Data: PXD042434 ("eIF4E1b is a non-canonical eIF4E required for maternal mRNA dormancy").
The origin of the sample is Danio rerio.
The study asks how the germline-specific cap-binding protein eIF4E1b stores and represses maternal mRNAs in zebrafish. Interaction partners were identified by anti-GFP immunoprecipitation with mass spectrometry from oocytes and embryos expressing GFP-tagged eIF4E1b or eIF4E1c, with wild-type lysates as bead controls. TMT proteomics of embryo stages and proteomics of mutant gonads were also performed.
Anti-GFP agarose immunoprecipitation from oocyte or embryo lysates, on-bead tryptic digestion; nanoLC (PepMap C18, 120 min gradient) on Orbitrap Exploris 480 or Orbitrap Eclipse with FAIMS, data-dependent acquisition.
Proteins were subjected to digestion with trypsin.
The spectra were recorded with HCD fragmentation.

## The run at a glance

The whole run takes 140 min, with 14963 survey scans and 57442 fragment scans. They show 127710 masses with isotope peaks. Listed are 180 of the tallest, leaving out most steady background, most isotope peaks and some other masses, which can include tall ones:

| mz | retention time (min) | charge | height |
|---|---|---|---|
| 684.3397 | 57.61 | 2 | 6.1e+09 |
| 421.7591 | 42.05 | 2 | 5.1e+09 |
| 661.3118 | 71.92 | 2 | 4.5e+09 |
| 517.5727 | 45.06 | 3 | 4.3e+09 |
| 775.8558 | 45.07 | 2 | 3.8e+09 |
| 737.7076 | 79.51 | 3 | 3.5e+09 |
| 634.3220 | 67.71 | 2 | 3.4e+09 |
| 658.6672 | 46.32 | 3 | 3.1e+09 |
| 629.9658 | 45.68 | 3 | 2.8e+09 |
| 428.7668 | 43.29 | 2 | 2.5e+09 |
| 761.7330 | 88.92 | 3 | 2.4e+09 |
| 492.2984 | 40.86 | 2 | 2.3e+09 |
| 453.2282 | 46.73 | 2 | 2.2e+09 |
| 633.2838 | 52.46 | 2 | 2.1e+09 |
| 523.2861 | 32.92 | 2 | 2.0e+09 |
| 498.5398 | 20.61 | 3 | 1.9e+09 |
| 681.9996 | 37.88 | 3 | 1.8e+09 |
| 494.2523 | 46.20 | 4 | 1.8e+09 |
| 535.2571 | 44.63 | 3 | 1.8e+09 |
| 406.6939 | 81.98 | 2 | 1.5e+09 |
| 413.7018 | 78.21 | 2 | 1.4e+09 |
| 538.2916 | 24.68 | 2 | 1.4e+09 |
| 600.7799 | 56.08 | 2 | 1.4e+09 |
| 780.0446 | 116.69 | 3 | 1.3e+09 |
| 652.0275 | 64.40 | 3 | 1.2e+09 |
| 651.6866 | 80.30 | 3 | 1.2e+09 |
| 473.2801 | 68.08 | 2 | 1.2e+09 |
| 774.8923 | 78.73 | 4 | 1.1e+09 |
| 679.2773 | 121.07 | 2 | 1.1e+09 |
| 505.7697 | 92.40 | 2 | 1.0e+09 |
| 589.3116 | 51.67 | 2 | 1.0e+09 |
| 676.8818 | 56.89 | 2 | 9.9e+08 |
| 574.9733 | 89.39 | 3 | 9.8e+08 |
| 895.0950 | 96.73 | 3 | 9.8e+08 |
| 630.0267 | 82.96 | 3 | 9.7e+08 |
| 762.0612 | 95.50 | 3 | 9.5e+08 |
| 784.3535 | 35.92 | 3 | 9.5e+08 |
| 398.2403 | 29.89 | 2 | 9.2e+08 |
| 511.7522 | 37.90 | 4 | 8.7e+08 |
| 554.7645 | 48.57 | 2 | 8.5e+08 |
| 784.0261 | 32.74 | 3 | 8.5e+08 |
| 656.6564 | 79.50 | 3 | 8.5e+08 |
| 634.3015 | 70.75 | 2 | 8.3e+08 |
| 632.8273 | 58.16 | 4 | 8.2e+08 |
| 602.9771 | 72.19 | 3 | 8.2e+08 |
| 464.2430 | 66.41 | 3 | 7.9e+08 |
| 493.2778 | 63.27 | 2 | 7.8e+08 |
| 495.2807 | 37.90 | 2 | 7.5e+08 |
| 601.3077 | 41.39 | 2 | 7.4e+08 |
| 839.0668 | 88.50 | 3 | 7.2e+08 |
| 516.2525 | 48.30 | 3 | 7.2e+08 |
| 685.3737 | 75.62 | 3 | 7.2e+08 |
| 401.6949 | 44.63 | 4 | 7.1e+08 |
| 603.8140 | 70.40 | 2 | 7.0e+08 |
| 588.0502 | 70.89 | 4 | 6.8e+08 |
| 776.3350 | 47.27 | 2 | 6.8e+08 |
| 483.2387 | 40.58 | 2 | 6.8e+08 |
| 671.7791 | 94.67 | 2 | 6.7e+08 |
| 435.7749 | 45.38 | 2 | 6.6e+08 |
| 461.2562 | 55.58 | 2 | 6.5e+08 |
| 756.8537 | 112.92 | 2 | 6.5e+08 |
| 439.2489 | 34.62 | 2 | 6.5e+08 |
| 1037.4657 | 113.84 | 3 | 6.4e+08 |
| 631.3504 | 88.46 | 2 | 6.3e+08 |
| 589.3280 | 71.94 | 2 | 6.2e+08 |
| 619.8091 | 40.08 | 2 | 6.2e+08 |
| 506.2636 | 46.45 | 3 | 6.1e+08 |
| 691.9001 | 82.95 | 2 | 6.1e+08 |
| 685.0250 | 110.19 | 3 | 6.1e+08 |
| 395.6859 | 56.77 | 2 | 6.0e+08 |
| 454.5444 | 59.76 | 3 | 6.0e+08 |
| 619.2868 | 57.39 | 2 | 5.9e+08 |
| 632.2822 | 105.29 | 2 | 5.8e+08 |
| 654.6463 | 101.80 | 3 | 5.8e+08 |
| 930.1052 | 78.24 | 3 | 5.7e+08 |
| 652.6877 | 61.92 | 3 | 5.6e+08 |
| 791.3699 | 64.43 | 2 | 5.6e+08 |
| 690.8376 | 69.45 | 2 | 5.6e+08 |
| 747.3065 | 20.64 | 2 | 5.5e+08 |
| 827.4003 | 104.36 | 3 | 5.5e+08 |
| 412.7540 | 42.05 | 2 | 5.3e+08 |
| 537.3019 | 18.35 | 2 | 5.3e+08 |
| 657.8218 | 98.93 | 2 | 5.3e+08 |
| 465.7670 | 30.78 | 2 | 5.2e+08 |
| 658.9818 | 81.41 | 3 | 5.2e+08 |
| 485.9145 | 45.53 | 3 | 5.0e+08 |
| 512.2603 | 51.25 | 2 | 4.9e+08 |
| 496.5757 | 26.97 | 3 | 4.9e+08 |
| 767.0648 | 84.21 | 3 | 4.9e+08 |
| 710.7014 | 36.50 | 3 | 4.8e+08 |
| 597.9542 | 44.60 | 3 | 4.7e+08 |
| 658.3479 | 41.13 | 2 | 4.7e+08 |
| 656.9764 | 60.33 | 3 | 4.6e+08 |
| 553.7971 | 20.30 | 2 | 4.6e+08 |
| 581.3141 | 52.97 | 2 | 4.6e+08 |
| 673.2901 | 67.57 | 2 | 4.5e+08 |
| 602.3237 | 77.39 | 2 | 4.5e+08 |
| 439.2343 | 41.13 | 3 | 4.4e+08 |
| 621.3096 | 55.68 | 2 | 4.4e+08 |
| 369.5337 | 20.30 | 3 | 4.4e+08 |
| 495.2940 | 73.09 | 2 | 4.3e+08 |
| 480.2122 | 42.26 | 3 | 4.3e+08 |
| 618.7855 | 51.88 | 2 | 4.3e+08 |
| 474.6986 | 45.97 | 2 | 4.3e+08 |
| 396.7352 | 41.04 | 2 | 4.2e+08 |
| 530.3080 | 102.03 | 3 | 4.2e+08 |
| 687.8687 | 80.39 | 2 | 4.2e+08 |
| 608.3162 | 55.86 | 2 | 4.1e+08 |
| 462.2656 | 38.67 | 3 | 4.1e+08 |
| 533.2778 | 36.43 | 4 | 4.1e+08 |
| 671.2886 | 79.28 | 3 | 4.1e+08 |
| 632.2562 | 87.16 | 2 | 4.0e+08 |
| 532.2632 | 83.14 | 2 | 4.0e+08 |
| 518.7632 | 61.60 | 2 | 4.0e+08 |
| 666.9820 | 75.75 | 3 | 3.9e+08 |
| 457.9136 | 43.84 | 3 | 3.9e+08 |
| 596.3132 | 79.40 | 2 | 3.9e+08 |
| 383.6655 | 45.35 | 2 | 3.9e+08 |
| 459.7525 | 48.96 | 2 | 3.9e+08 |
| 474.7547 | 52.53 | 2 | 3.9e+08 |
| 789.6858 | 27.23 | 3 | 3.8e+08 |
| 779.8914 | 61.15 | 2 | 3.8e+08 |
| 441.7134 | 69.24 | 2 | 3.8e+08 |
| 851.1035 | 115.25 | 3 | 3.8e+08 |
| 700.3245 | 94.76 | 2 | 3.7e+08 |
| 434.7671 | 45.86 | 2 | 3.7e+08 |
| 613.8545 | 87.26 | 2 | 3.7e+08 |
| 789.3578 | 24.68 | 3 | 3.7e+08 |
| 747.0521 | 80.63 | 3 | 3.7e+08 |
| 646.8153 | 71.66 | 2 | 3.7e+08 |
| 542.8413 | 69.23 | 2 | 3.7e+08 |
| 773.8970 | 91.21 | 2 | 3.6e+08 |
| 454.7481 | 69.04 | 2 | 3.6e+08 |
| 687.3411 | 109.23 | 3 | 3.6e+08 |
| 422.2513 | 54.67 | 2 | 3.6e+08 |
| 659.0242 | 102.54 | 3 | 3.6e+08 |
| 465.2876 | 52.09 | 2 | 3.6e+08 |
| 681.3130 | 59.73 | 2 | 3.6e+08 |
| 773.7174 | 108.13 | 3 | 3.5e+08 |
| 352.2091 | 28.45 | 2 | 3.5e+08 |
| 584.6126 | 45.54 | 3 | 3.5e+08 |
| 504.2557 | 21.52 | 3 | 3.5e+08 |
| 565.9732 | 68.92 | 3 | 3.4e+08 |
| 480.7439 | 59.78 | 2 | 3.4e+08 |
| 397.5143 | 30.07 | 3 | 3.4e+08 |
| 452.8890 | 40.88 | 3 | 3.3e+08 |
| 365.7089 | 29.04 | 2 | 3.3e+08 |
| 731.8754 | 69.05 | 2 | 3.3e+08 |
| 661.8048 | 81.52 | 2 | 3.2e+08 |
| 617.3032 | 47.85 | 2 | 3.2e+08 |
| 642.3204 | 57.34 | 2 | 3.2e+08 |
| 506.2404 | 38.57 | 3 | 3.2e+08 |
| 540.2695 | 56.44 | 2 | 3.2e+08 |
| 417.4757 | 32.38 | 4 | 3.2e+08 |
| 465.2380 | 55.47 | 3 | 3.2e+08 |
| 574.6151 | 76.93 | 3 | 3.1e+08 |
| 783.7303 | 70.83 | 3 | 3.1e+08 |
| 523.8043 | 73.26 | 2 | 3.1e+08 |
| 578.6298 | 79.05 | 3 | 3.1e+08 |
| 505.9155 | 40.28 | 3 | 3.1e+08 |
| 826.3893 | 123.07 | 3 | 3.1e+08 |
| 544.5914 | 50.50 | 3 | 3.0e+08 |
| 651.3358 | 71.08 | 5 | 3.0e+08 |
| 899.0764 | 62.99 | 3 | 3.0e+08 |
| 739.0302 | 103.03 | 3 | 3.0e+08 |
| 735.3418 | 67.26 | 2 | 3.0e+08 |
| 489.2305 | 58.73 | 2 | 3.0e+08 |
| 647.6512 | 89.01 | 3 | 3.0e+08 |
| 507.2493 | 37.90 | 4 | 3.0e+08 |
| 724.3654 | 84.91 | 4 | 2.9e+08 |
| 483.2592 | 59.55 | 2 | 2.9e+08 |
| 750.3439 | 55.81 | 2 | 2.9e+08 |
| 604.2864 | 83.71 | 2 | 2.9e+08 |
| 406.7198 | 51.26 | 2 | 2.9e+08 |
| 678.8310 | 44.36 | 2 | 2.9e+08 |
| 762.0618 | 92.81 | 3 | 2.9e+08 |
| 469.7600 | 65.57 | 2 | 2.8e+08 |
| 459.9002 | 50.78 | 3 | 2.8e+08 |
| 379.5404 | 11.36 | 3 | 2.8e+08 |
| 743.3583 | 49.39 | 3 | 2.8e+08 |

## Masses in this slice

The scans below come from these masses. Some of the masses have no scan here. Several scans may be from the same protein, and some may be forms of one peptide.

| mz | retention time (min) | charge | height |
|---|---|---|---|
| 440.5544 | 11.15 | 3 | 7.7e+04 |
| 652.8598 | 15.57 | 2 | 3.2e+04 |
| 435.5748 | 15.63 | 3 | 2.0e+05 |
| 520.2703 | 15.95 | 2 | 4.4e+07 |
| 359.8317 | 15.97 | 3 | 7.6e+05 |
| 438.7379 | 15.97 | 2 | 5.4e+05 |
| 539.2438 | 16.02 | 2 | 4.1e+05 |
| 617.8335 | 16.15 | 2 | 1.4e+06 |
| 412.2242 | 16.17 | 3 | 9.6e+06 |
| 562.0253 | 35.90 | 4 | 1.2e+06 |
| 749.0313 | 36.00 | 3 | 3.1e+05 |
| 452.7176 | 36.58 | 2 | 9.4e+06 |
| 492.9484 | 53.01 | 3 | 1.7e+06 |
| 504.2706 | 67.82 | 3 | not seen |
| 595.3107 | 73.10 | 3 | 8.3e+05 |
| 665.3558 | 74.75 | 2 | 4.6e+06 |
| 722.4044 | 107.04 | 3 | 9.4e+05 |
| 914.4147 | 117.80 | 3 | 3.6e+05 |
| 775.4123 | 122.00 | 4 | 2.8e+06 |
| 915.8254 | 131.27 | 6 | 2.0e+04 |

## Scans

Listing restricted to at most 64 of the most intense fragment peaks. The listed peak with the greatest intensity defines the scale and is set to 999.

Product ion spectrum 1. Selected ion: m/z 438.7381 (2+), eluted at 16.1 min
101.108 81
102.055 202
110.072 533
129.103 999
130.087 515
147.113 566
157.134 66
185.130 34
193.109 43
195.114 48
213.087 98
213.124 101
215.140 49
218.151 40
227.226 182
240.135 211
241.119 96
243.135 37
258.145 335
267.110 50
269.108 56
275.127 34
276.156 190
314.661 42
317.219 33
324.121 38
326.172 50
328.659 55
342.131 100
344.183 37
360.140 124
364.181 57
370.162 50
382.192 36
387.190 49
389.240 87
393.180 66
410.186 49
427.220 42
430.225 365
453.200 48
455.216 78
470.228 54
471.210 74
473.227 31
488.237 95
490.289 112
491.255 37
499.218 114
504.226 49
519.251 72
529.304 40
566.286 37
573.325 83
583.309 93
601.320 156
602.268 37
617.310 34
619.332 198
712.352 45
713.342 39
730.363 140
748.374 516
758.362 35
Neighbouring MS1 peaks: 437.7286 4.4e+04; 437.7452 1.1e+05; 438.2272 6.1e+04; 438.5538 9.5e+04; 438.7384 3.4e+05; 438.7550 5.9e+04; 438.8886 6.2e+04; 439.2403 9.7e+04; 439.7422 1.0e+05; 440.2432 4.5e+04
Annotation: 101.108 (a1+), 102.055 (Imm-E), 129.103 (y1-H2O+), 130.087 (y1-NH3+), 147.113 (y1+), 215.140 (internal TI), 240.135 (b2-H2O+), 241.119 (b2-NH3+), 243.135 (internal IE), 258.145 (b2+), 276.156 (y2+), 326.172 (internal ETI-H2O), 342.131 (internal EET-H2O), 344.183 (internal ETI), 360.140 (internal EET), 370.162 (b3-NH3+), 387.190 (b3+), 389.240 (y3+), 430.225 (precursor-NH3++), 470.228 (b4-H2O+), 471.210 (b4-NH3+), 473.227 (internal EETI), 488.237 (b4+), 490.289 (y4+), 573.325 (a5+), 583.309 (b5-H2O+), 601.320 (b5+), 619.332 (y5+), 712.352 (b6-H2O+), 713.342 (b6-NH3+), 730.363 (b6+), 748.374 (y6+)
Candidates:
1) KEETIEK 99%
From: Ribosomal protein L26 (rpl26, Q7SXA1)

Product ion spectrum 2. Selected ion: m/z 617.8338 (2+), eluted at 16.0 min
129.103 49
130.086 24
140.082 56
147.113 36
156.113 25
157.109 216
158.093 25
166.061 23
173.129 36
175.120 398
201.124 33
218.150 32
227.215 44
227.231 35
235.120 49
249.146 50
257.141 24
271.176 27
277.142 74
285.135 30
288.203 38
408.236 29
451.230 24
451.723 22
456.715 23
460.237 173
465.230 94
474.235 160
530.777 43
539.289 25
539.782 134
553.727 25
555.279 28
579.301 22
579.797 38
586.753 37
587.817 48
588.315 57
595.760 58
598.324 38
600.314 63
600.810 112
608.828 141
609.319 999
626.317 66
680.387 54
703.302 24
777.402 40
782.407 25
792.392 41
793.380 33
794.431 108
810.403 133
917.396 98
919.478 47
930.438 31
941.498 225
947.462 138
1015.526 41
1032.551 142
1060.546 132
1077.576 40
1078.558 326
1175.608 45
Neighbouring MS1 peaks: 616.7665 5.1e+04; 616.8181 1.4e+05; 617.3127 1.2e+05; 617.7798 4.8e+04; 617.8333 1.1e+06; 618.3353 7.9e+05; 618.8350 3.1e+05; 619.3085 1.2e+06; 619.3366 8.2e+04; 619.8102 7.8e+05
Annotation: 157.109 (y1-H2O+), 158.093 (y1-NH3+), 175.120 (y1+), 257.141 (internal HF-CO), 271.176 (y2-NH3+), 277.142 (b2-NH3+), 285.135 (internal HF), 288.203 (y2+), 408.236 (y3-NH3+), 465.230 (b8-H2O++), 474.235 (b8++), 530.777 (b9++), 539.782 (y9++), 555.279 (b4+), 598.324 (a5+), 608.828 (precursor-H2O++), 609.319 (precursor-NH3++), 626.317 (b5+), 680.387 (y6+), 777.402 (y7-NH3+), 782.407 (a7+), 792.392 (b7-H2O+), 793.380 (b7-NH3+), 794.431 (y7+), 810.403 (b7+), 930.438 (b8-NH3+), 941.498 (y8+), 947.462 (b8+), 1032.551 (a9+), 1060.546 (b9+), 1078.558 (y9+)
Candidates:
1) RHFNAPSHIR 99%
From: Ribosomal protein L26 (rpl26, Q7SXA1)

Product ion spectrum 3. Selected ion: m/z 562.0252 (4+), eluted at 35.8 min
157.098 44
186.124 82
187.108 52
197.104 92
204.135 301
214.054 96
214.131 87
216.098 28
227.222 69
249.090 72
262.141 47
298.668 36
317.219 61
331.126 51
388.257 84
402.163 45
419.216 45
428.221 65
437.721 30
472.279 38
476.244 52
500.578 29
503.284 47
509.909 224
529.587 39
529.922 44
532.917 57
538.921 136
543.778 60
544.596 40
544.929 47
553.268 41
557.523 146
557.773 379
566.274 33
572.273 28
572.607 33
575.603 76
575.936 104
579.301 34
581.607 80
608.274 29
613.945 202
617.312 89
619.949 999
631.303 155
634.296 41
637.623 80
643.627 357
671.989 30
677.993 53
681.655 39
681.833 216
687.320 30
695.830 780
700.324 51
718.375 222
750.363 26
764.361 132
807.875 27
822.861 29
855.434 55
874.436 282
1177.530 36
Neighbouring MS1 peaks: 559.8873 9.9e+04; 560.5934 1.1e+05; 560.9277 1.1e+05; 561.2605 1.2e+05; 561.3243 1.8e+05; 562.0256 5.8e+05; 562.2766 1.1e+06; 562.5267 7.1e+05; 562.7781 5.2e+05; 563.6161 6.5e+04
Annotation: 186.124 (y2-H2O+), 187.108 (y2-NH3+), 197.104 (b2-NH3+), 204.135 (y2+), 214.131 (b2+), 216.098 (internal SQ), 298.668 (b5++), 317.219 (y3+), 331.126 (internal SQD), 388.257 (y4+), 402.163 (internal SQDA), 419.216 (y8-H2O++), 428.221 (y8++), 476.244 (b9++), 503.284 (y5+), 509.909 (b13+++), 538.921 (b14+++), 557.523 (precursor-H2O++++), 557.773 (b10++), 566.274 (y10++), 579.301 (b5-NH3+), 581.607 (b15+++), 619.949 (b16+++), 631.303 (b11++), 643.627 (b17+++), 677.993 (y18+++), 687.320 (b12-NH3++), 695.830 (b12++), 700.324 (b19+++), 718.375 (y7+), 764.361 (b13++), 807.875 (b14++), 855.434 (y8+)
Candidates:
1) GRPERPNSGYFEHSQDALGK 99%
From: Tudor domain-containing protein 3 (tdrd3, Q6NYG6)

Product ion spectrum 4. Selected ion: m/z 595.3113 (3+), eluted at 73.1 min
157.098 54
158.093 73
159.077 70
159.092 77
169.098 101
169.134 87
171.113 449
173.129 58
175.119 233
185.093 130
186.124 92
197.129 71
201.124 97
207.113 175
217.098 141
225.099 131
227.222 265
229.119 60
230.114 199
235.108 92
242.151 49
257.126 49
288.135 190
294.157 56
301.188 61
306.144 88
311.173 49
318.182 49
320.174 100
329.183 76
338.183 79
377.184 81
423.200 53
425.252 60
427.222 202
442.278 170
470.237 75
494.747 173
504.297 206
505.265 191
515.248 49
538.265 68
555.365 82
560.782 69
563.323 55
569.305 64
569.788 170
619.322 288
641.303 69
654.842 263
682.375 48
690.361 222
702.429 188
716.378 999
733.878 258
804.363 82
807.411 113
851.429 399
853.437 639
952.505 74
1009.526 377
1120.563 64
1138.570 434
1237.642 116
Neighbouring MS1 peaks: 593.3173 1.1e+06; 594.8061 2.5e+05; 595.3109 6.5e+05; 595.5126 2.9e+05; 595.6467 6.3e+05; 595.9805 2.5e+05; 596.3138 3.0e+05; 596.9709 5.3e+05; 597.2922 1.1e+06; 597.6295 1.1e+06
Annotation: 157.098 (internal GV), 158.093 (y1-NH3+), 159.077 (internal SA), 171.113 (b2+), 175.119 (y1+), 201.124 (internal VE-CO), 207.113 (internal FS-CO), 217.098 (internal FS-H2O), 229.119 (internal VE), 230.114 (internal SAA), 235.108 (internal FS), 242.151 (internal AAV), 288.135 (internal FSA-H2O), 294.157 (internal GVH), 306.144 (internal FSA), 318.182 (b3+), 329.183 (internal SAAV), 377.184 (internal FSAA), 423.200 (internal EGVH), 427.222 (y7++), 504.297 (y4+), 505.265 (y9++), 560.782 (y10-H2O++), 569.788 (y10++), 619.322 (y5+), 654.842 (y12++), 690.361 (y13++), 716.378 (y6+), 733.878 (y14++), 807.411 (y15++), 853.437 (y7+), 952.505 (y8+), 1009.526 (y9+), 1120.563 (y10-H2O+), 1138.570 (y10+), 1237.642 (y11+)
Candidates:
1) AVFSAAVEGVHPDMVVR 99%
From: Glycerate kinase (glyctk, Q08BL7)

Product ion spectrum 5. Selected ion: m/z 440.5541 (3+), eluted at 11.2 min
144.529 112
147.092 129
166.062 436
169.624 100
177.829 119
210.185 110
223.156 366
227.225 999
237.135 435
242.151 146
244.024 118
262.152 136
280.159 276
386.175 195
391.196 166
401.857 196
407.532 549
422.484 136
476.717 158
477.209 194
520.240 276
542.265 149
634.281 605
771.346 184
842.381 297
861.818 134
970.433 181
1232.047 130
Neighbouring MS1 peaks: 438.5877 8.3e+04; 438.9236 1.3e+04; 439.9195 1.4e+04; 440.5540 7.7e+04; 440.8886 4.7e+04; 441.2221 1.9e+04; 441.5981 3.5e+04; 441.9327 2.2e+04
Annotation: 237.135 (b2+), 242.151 (internal IQ), 262.152 (y2+), 386.175 (y6++), 391.196 (y3+), 407.532 (y10+++), 476.717 (y8-H2O++), 477.209 (y8-NH3++), 520.240 (y4+), 542.265 (y9++), 634.281 (y5+), 771.346 (y6+), 842.381 (y7+), 970.433 (y8+)
Candidates:
1) VHIQAHNEESR 99%
From: Cytoplasmic dynein 2 intermediate chain 1 isoform X1 (dync2i1, A0AC58G5F0)

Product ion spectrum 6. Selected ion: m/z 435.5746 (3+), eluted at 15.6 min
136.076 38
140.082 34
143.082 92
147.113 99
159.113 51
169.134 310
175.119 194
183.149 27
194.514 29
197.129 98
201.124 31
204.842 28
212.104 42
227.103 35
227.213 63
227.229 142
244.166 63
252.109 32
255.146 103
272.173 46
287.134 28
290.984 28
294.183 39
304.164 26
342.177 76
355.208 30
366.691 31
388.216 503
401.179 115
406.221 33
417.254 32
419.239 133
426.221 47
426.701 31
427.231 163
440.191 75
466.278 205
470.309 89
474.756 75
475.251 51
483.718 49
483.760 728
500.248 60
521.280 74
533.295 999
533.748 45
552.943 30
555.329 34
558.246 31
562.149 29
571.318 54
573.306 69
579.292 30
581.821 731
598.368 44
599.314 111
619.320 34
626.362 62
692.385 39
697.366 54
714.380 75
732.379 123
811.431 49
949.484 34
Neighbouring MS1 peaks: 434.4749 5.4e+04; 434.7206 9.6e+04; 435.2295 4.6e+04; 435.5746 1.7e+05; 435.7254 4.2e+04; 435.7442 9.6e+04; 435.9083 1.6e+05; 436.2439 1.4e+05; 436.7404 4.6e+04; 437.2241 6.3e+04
Annotation: 143.082 (b2+), 169.134 (internal PV-CO), 175.119 (y1+), 197.129 (internal PV), 255.146 (y2-NH3+), 272.173 (y2+), 355.208 (y6++), 388.216 (y10+++), 419.239 (y7++), 466.278 (y4+), 474.756 (y8-H2O++), 475.251 (y8-NH3++), 483.760 (y8++), 533.295 (y9++), 573.306 (y10-NH3++), 581.821 (y10++), 692.385 (y6-NH3+), 697.366 (internal PVEQSR), 949.484 (y8-NH3+)
Candidates:
1) AAPVEQSRPPPR 99%
From: Tudor domain-containing protein 3 (tdrd3, Q6NYG6)

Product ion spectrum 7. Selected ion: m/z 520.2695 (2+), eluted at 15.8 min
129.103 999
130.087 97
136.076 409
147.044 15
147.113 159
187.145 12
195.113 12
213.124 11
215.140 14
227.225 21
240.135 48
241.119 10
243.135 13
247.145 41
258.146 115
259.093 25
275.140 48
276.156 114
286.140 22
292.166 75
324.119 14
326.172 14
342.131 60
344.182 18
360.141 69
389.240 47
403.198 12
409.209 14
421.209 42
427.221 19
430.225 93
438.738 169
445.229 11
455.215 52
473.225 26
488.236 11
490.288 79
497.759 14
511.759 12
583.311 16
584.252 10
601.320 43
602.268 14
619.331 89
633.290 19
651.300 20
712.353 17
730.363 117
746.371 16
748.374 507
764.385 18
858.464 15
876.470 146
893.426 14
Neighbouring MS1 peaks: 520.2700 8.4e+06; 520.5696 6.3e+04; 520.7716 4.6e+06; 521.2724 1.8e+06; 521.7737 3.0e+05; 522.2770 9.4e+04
Compared with scan 1, the neutral mass is about 163.06 Da heavier. The two peak together, so the shorter may have broken off the longer in the ion source. Shared peaks include that scan's y1+, y2+, y3+, y4+, y5+ and y6+. Shifted by that mass: that scan's b2+ to 421.209 (b3+ here), b4+ to 651.300 (b5+ here), b5+ to 764.385 (b6+ here), b6+ to 893.426 (b7+ here).
Annotation: 129.103 (y1-H2O+), 130.087 (y1-NH3+), 136.076 (Imm-Y), 147.113 (y1+), 187.145 (internal TI-CO), 215.140 (internal TI), 243.135 (internal IE), 258.146 (y2-H2O+), 259.093 (internal EE), 275.140 (b2-NH3+), 276.156 (y2+), 292.166 (b2+), 326.172 (internal ETI-H2O), 342.131 (internal EET-H2O), 344.182 (internal ETI), 360.141 (internal EET), 389.240 (y3+), 403.198 (b3-H2O+), 421.209 (b3+), 430.225 (y7-NH3++), 438.738 (y7++), 473.225 (internal EETI), 488.236 (internal KEET), 490.288 (y4+), 511.759 (precursor-NH3++), 601.320 (y5-H2O+), 619.331 (y5+), 633.290 (b5-H2O+), 651.300 (b5+), 730.363 (y6-H2O+), 746.371 (b6-H2O+), 748.374 (y6+), 764.385 (b6+), 858.464 (y7-H2O+), 876.470 (y7+), 893.426 (b7+)
Candidates:
1) YKEETIEK 99%
From: Ribosomal protein L26 (rpl26, Q7SXA1)

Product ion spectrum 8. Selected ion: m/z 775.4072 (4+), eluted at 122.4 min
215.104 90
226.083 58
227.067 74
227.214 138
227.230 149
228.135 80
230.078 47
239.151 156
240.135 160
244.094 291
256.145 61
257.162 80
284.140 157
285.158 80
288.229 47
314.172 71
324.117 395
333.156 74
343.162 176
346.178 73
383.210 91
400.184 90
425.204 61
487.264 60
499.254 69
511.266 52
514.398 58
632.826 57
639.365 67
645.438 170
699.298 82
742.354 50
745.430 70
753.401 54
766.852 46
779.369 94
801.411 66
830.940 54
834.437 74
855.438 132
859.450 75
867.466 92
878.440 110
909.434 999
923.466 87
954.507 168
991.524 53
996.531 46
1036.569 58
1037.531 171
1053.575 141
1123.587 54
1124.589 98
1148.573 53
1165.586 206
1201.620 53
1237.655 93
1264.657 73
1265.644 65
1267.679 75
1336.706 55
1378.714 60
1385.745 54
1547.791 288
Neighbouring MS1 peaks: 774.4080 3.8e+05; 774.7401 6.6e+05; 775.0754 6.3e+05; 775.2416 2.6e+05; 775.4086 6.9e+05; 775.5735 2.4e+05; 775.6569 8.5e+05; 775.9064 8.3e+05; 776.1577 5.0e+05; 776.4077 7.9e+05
Annotation: 215.104 (internal DV), 228.135 (internal VQ), 244.094 (internal QD), 256.145 (internal PW-CO), 257.162 (a3+), 284.140 (internal PW), 285.158 (b3+), 314.172 (internal DVV), 324.117 (y2+), 343.162 (internal VQD), 383.210 (internal PWV), 400.184 (b4+), 499.254 (b5+), 511.266 (internal PWVQ), 632.826 (y10++), 639.365 (internal PWVQK), 699.298 (y5+), 801.411 (y20+++), 830.940 (y13++), 834.437 (y21+++), 867.466 (y22+++), 909.434 (y7+), 1037.531 (y8+), 1148.573 (y9-NH3+), 1165.586 (y9+), 1201.620 (y20++), 1264.657 (y10+), 1547.791 (y12+)
Candidates:
1) GVQDVVVGEGTHFLIPWVQKPIIFDC[+45.9877]R 90%
From: Prohibitin 1 isoform X1 (phb, A0AC58IDC6)

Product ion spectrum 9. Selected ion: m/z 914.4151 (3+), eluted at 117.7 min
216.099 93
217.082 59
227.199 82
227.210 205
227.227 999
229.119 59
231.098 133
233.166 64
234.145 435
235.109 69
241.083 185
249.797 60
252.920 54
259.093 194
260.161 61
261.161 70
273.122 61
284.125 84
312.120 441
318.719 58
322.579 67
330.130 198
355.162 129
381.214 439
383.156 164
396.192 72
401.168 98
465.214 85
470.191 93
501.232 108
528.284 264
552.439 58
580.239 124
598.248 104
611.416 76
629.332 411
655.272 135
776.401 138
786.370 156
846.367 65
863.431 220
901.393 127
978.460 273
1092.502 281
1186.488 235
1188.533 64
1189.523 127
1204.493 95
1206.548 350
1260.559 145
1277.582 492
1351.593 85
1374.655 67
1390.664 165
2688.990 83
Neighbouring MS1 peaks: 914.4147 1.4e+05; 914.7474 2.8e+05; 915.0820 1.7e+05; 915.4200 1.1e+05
Annotation: 216.099 (internal SQ), 217.082 (internal DT), 229.119 (internal LD), 231.098 (a2+), 233.166 (internal FL-CO), 234.145 (y2+), 235.109 (internal SF), 241.083 (b2-H2O+), 259.093 (b2+), 261.161 (internal FL), 273.122 (internal SQG), 312.120 (b3-H2O+), 330.130 (b3+), 381.214 (y3+), 383.156 (b4-H2O+), 396.192 (internal FTF), 401.168 (b4+), 470.191 (b5-H2O+), 528.284 (y4+), 598.248 (b6-H2O+), 629.332 (y5+), 655.272 (b7-H2O+), 776.401 (y6+), 786.370 (b8+), 863.431 (y7+), 901.393 (b9+), 978.460 (y8+), 1092.502 (y9+), 1186.488 (b12-H2O+), 1188.533 (y10-H2O+), 1189.523 (y10-NH3+), 1204.493 (b12+), 1206.548 (y10+), 1260.559 (y11-NH3+), 1277.582 (y11+), 1390.664 (y12+)
Candidates:
1) EEAASQGLDTDSFLANNDSFTFFSK 99%
From: Glycerate kinase (glyctk, Q08BL7)

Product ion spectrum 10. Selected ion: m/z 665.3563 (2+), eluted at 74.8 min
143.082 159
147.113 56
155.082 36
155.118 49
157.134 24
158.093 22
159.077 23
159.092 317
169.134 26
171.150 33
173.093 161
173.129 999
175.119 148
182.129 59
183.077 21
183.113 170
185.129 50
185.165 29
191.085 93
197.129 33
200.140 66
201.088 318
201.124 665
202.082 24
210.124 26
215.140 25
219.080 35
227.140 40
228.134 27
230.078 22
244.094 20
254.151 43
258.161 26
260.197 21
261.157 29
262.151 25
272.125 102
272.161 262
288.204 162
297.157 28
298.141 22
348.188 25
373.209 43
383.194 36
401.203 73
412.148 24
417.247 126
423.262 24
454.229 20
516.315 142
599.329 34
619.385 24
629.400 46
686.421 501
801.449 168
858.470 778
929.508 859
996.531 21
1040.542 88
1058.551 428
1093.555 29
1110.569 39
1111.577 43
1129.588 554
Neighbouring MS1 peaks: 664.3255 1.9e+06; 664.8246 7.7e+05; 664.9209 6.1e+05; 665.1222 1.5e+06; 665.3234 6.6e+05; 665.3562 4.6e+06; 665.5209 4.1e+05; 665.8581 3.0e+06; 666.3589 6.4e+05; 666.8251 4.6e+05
Annotation: 157.134 (internal LA-CO), 158.093 (y1-NH3+), 173.093 (internal AE-CO), 173.129 (a2+), 175.119 (y1+), 183.077 (internal AE-H2O), 183.113 (b2-H2O+), 185.129 (internal LA), 201.088 (internal AE), 201.124 (b2+), 230.078 (internal GDG), 244.094 (internal AGD), 254.151 (b3-H2O+), 272.125 (internal AEA), 272.161 (b3+), 288.204 (y2+), 373.209 (a4+), 383.194 (b4-H2O+), 401.203 (b4+), 417.247 (y3+), 454.229 (b5-H2O+), 516.315 (y4+), 629.400 (y5+), 686.421 (y6+), 801.449 (y7+), 858.470 (y8+), 929.508 (y9+), 1040.542 (y10-H2O+), 1058.551 (y10+), 1111.577 (y11-H2O+), 1129.588 (y11+)
Candidates:
1) SLAEAGDGLVELR 99%
From: Prohibitin 1 isoform X1 (phb, A0AC58IDC6)

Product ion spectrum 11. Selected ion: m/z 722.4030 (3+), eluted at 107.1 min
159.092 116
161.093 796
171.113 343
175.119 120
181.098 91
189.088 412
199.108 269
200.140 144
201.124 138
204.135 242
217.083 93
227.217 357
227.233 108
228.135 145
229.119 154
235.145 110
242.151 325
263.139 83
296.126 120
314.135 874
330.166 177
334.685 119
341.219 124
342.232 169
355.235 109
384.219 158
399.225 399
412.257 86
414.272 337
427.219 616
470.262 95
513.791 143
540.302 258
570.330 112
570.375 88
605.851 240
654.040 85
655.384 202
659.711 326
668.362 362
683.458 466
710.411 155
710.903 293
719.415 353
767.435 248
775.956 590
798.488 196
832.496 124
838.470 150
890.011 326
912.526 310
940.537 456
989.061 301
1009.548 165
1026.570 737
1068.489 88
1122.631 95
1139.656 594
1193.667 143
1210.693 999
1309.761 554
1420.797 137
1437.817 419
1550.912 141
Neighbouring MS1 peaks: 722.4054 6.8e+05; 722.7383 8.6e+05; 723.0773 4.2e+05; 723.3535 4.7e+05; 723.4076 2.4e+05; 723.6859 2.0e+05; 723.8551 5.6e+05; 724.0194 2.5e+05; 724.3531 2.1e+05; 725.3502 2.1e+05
Annotation: 161.093 (a2+), 171.113 (internal VA), 181.098 (internal PT-H2O), 189.088 (b2+), 199.108 (internal PT), 200.140 (internal QV-CO), 201.124 (internal DI-CO), 204.135 (y2+), 217.083 (internal TD), 228.135 (internal QV), 229.119 (internal DI), 242.151 (internal IQ), 296.126 (internal PTD-H2O), 314.135 (internal PTD), 330.166 (internal TDI), 341.219 (internal IQV), 342.232 (y6++), 355.235 (internal IIQ), 412.257 (internal IQVA), 414.272 (y4+), 427.219 (internal PTDI), 470.262 (internal DIIQ), 513.791 (y9++), 540.302 (internal PTDII), 570.330 (y10++), 570.375 (y5+), 605.851 (y11++), 655.384 (y12++), 659.711 (y18+++), 668.362 (internal PTDIIQ), 683.458 (y6+), 710.411 (y13-H2O++), 710.903 (y13-NH3++), 719.415 (y13++), 775.956 (y14++), 798.488 (y7+), 832.496 (y15++), 890.011 (y16++), 912.526 (y8+), 940.537 (y17++), 989.061 (y18++), 1009.548 (y9-NH3+), 1026.570 (y9+), 1122.631 (y10-NH3+), 1139.656 (y10+), 1193.667 (y11-NH3+), 1210.693 (y11+), 1309.761 (y12+), 1420.797 (y13-NH3+), 1437.817 (y13+), 1550.912 (y14+)
Candidates:
1) TSPTDIIQVALNNDLRPIGK 99%
From: Tudor domain-containing protein 3 (tdrd3, Q6NYG6)

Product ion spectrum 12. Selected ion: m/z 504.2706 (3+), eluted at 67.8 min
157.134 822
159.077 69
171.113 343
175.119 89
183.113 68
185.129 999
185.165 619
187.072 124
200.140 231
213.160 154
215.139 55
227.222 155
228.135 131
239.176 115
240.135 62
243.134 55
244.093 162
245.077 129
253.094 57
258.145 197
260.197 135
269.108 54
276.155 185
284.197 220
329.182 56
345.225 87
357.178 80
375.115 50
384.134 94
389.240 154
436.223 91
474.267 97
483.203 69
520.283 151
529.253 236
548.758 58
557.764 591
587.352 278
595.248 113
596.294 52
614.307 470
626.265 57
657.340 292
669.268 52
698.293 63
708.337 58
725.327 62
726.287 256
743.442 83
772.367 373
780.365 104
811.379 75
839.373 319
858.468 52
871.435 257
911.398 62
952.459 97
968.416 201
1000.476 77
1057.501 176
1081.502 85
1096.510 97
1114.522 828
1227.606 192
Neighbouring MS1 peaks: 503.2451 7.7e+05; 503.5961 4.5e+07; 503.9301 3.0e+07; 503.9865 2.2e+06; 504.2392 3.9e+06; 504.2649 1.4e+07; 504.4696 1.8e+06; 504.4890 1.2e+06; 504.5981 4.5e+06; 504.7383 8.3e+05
Annotation: 157.134 (a2+), 159.077 (internal GE-CO), 171.113 (internal AV), 185.129 (b2+), 185.165 (internal VL-CO), 187.072 (internal GE), 213.160 (internal VL), 215.139 (internal IE-CO), 228.135 (internal LGG), 243.134 (internal IE), 244.093 (internal GGE), 253.094 (internal DH), 258.145 (y2-H2O+), 269.108 (internal HM), 276.155 (y2+), 284.197 (b3+), 357.178 (internal LGGE), 384.134 (internal DHM), 389.240 (y3+), 436.223 (y7++), 483.203 (internal VDHM), 520.283 (y4+), 529.253 (y9++), 548.758 (y10-H2O++), 557.764 (y10++), 614.307 (y11++), 657.340 (y5+), 772.367 (y6+), 871.435 (y7+), 1000.476 (y8+), 1057.501 (y9+), 1096.510 (y10-H2O+), 1114.522 (y10+), 1227.606 (y11+)
Candidates:
1) IAVLGGEVDHMIEK 99%
From: Tudor domain-containing protein 3 (tdrd3, Q6NYG6)

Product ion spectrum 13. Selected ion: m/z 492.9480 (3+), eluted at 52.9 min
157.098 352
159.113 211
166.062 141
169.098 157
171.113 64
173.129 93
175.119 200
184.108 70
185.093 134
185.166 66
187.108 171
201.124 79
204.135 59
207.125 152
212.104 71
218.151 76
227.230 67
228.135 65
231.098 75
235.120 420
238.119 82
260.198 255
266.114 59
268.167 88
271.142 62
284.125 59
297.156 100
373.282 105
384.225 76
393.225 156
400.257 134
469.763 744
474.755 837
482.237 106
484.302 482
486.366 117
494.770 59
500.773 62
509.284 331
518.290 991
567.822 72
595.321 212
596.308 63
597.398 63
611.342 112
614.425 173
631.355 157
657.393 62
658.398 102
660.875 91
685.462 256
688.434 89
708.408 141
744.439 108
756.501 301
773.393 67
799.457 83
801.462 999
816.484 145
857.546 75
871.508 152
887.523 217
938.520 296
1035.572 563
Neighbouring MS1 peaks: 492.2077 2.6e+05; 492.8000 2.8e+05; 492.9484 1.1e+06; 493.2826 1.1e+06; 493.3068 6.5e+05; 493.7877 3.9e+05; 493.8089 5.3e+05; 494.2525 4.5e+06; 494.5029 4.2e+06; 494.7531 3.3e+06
Annotation: 157.098 (b2+), 159.113 (internal VS-CO), 169.098 (internal VS-H2O), 171.113 (internal GI), 175.119 (y1+), 187.108 (internal VS), 207.125 (internal PH-CO), 235.120 (internal PH), 469.763 (y8++), 509.284 (y9-H2O++), 518.290 (y9++), 567.822 (y10++), 595.321 (b12++), 611.342 (y11++), 631.355 (y5+), 660.875 (y12++), 744.439 (y6+), 801.462 (y7+), 938.520 (y8+), 1035.572 (y9+)
Candidates:
1) GVVSVPHGIQNTLR 99%
From: Glycerate kinase (glyctk, Q08BL7)
Probably co-isolated: QTAAQLILK, 2+, precursor 493.31. Ions: 260.198 (y2+), 373.282 (y3+), 486.366 (y4+), 614.425 (y5+), 685.462 (y6+), 756.501 (y7+), 857.546 (y8+)

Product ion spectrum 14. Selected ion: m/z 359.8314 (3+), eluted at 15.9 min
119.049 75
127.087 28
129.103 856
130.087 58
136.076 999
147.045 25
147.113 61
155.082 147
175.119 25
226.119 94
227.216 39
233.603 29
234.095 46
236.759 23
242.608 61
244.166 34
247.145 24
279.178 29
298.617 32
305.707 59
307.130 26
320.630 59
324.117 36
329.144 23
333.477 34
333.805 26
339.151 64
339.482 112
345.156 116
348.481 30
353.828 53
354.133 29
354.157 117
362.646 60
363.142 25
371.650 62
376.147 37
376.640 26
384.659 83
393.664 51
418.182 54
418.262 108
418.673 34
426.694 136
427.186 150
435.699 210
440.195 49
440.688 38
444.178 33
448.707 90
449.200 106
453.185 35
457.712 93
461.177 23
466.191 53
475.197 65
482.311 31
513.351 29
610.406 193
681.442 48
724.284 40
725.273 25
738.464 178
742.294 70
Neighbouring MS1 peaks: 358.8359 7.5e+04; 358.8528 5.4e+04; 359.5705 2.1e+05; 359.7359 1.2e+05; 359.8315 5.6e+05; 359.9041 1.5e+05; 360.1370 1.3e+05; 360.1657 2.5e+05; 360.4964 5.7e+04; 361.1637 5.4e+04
Against scan 7, this peptide measures about 37.95 Da heavier. Recurring here: scan 7's y1+. Shifted by that mass, divided by the ion's charge: that scan's y3+ to 427.186, y7++ to 457.712.
Annotation: 129.103 (y1-H2O+), 130.087 (y1-NH3+), 136.076 (Imm-Y), 147.113 (y1+), 320.630 (y5-NH3++), 329.144 (y5++), 353.828 (precursor-H2O+++), 354.157 (precursor-NH3+++), 384.659 (y6-H2O++), 393.664 (y6++), 427.186 (y3+), 448.707 (y7-H2O++), 449.200 (y7-NH3++), 457.712 (y7++), 466.191 (b7++)
Candidates:
1) YKEETIEK plus a calcium ion in place of two protons (+37.947 Da), site not determined 90%
From: Ribosomal protein L26 (rpl26, Q7SXA1)

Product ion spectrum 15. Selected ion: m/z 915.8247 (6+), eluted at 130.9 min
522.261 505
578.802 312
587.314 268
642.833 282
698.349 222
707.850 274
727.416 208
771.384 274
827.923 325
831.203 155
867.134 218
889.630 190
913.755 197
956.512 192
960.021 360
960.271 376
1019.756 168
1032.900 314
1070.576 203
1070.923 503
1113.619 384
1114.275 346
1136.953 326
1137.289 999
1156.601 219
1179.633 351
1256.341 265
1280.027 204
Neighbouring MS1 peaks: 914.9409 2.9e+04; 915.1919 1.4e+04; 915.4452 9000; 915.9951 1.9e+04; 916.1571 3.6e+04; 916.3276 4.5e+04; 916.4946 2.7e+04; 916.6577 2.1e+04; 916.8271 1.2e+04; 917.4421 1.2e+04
Annotation: none
Candidates: none found

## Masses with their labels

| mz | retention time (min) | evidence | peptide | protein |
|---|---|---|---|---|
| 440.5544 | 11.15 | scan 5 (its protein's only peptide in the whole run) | VHIQAHNEESR | dync2i1 (rests on one peptide) |
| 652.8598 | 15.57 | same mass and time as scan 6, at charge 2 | AAPVEQSRPPPR | tdrd3 |
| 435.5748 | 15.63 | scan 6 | AAPVEQSRPPPR | tdrd3 |
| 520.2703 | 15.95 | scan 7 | YKEETIEK | rpl26 |
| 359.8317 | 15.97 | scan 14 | YKEETIEK with a calcium ion in place of two protons (+37.947 Da); the site is not settled | rpl26 |
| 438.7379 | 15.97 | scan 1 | KEETIEK | rpl26 |
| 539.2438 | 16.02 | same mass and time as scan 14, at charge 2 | YKEETIEK and a calcium ion in place of two protons (+37.947 Da), position not fixed by the fragments | rpl26 |
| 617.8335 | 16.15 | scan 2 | RHFNAPSHIR | rpl26 |
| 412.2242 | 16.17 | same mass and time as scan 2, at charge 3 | RHFNAPSHIR | rpl26 |
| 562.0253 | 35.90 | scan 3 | GRPERPNSGYFEHSQDALGK | tdrd3 |
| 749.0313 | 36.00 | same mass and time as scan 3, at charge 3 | GRPERPNSGYFEHSQDALGK | tdrd3 |
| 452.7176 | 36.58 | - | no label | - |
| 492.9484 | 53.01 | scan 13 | GVVSVPHGIQNTLR | glyctk |
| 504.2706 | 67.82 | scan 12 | IAVLGGEVDHMIEK | tdrd3 |
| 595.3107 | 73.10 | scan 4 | AVFSAAVEGVHPDMVVR | glyctk |
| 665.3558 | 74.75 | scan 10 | SLAEAGDGLVELR | phb |
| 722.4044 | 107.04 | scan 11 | TSPTDIIQVALNNDLRPIGK | tdrd3 |
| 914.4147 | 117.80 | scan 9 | EEAASQGLDTDSFLANNDSFTFFSK | glyctk |
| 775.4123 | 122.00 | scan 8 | GVQDVVVGEGTHFLIPWVQKPIIFDC[+45.9877]R | phb |
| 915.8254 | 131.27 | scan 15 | no label | - |

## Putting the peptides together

- Scans 1, 2, 7 and 14: 3 peptides of Ribosomal protein L26 (rpl26, Q7SXA1). These scans cover residues 17-26 and 135-142 of its 145 residues.
- Scans 3, 6, 11 and 12: 4 peptides of Tudor domain-containing protein 3 (tdrd3, Q6NYG6). These scans cover residues 32-51, 148-161, 336-347 and 547-566 of its 733 residues.
- Scans 4, 9 and 13: 3 peptides of Glycerate kinase (glyctk, Q08BL7). These scans cover residues 10-26, 76-89 and 444-468 of its 502 residues.
- Scans 8 and 10: 2 peptides of Prohibitin 1 isoform X1 (phb, A0AC58IDC6). These scans cover residues 43-69 and 226-238 of its 271 residues.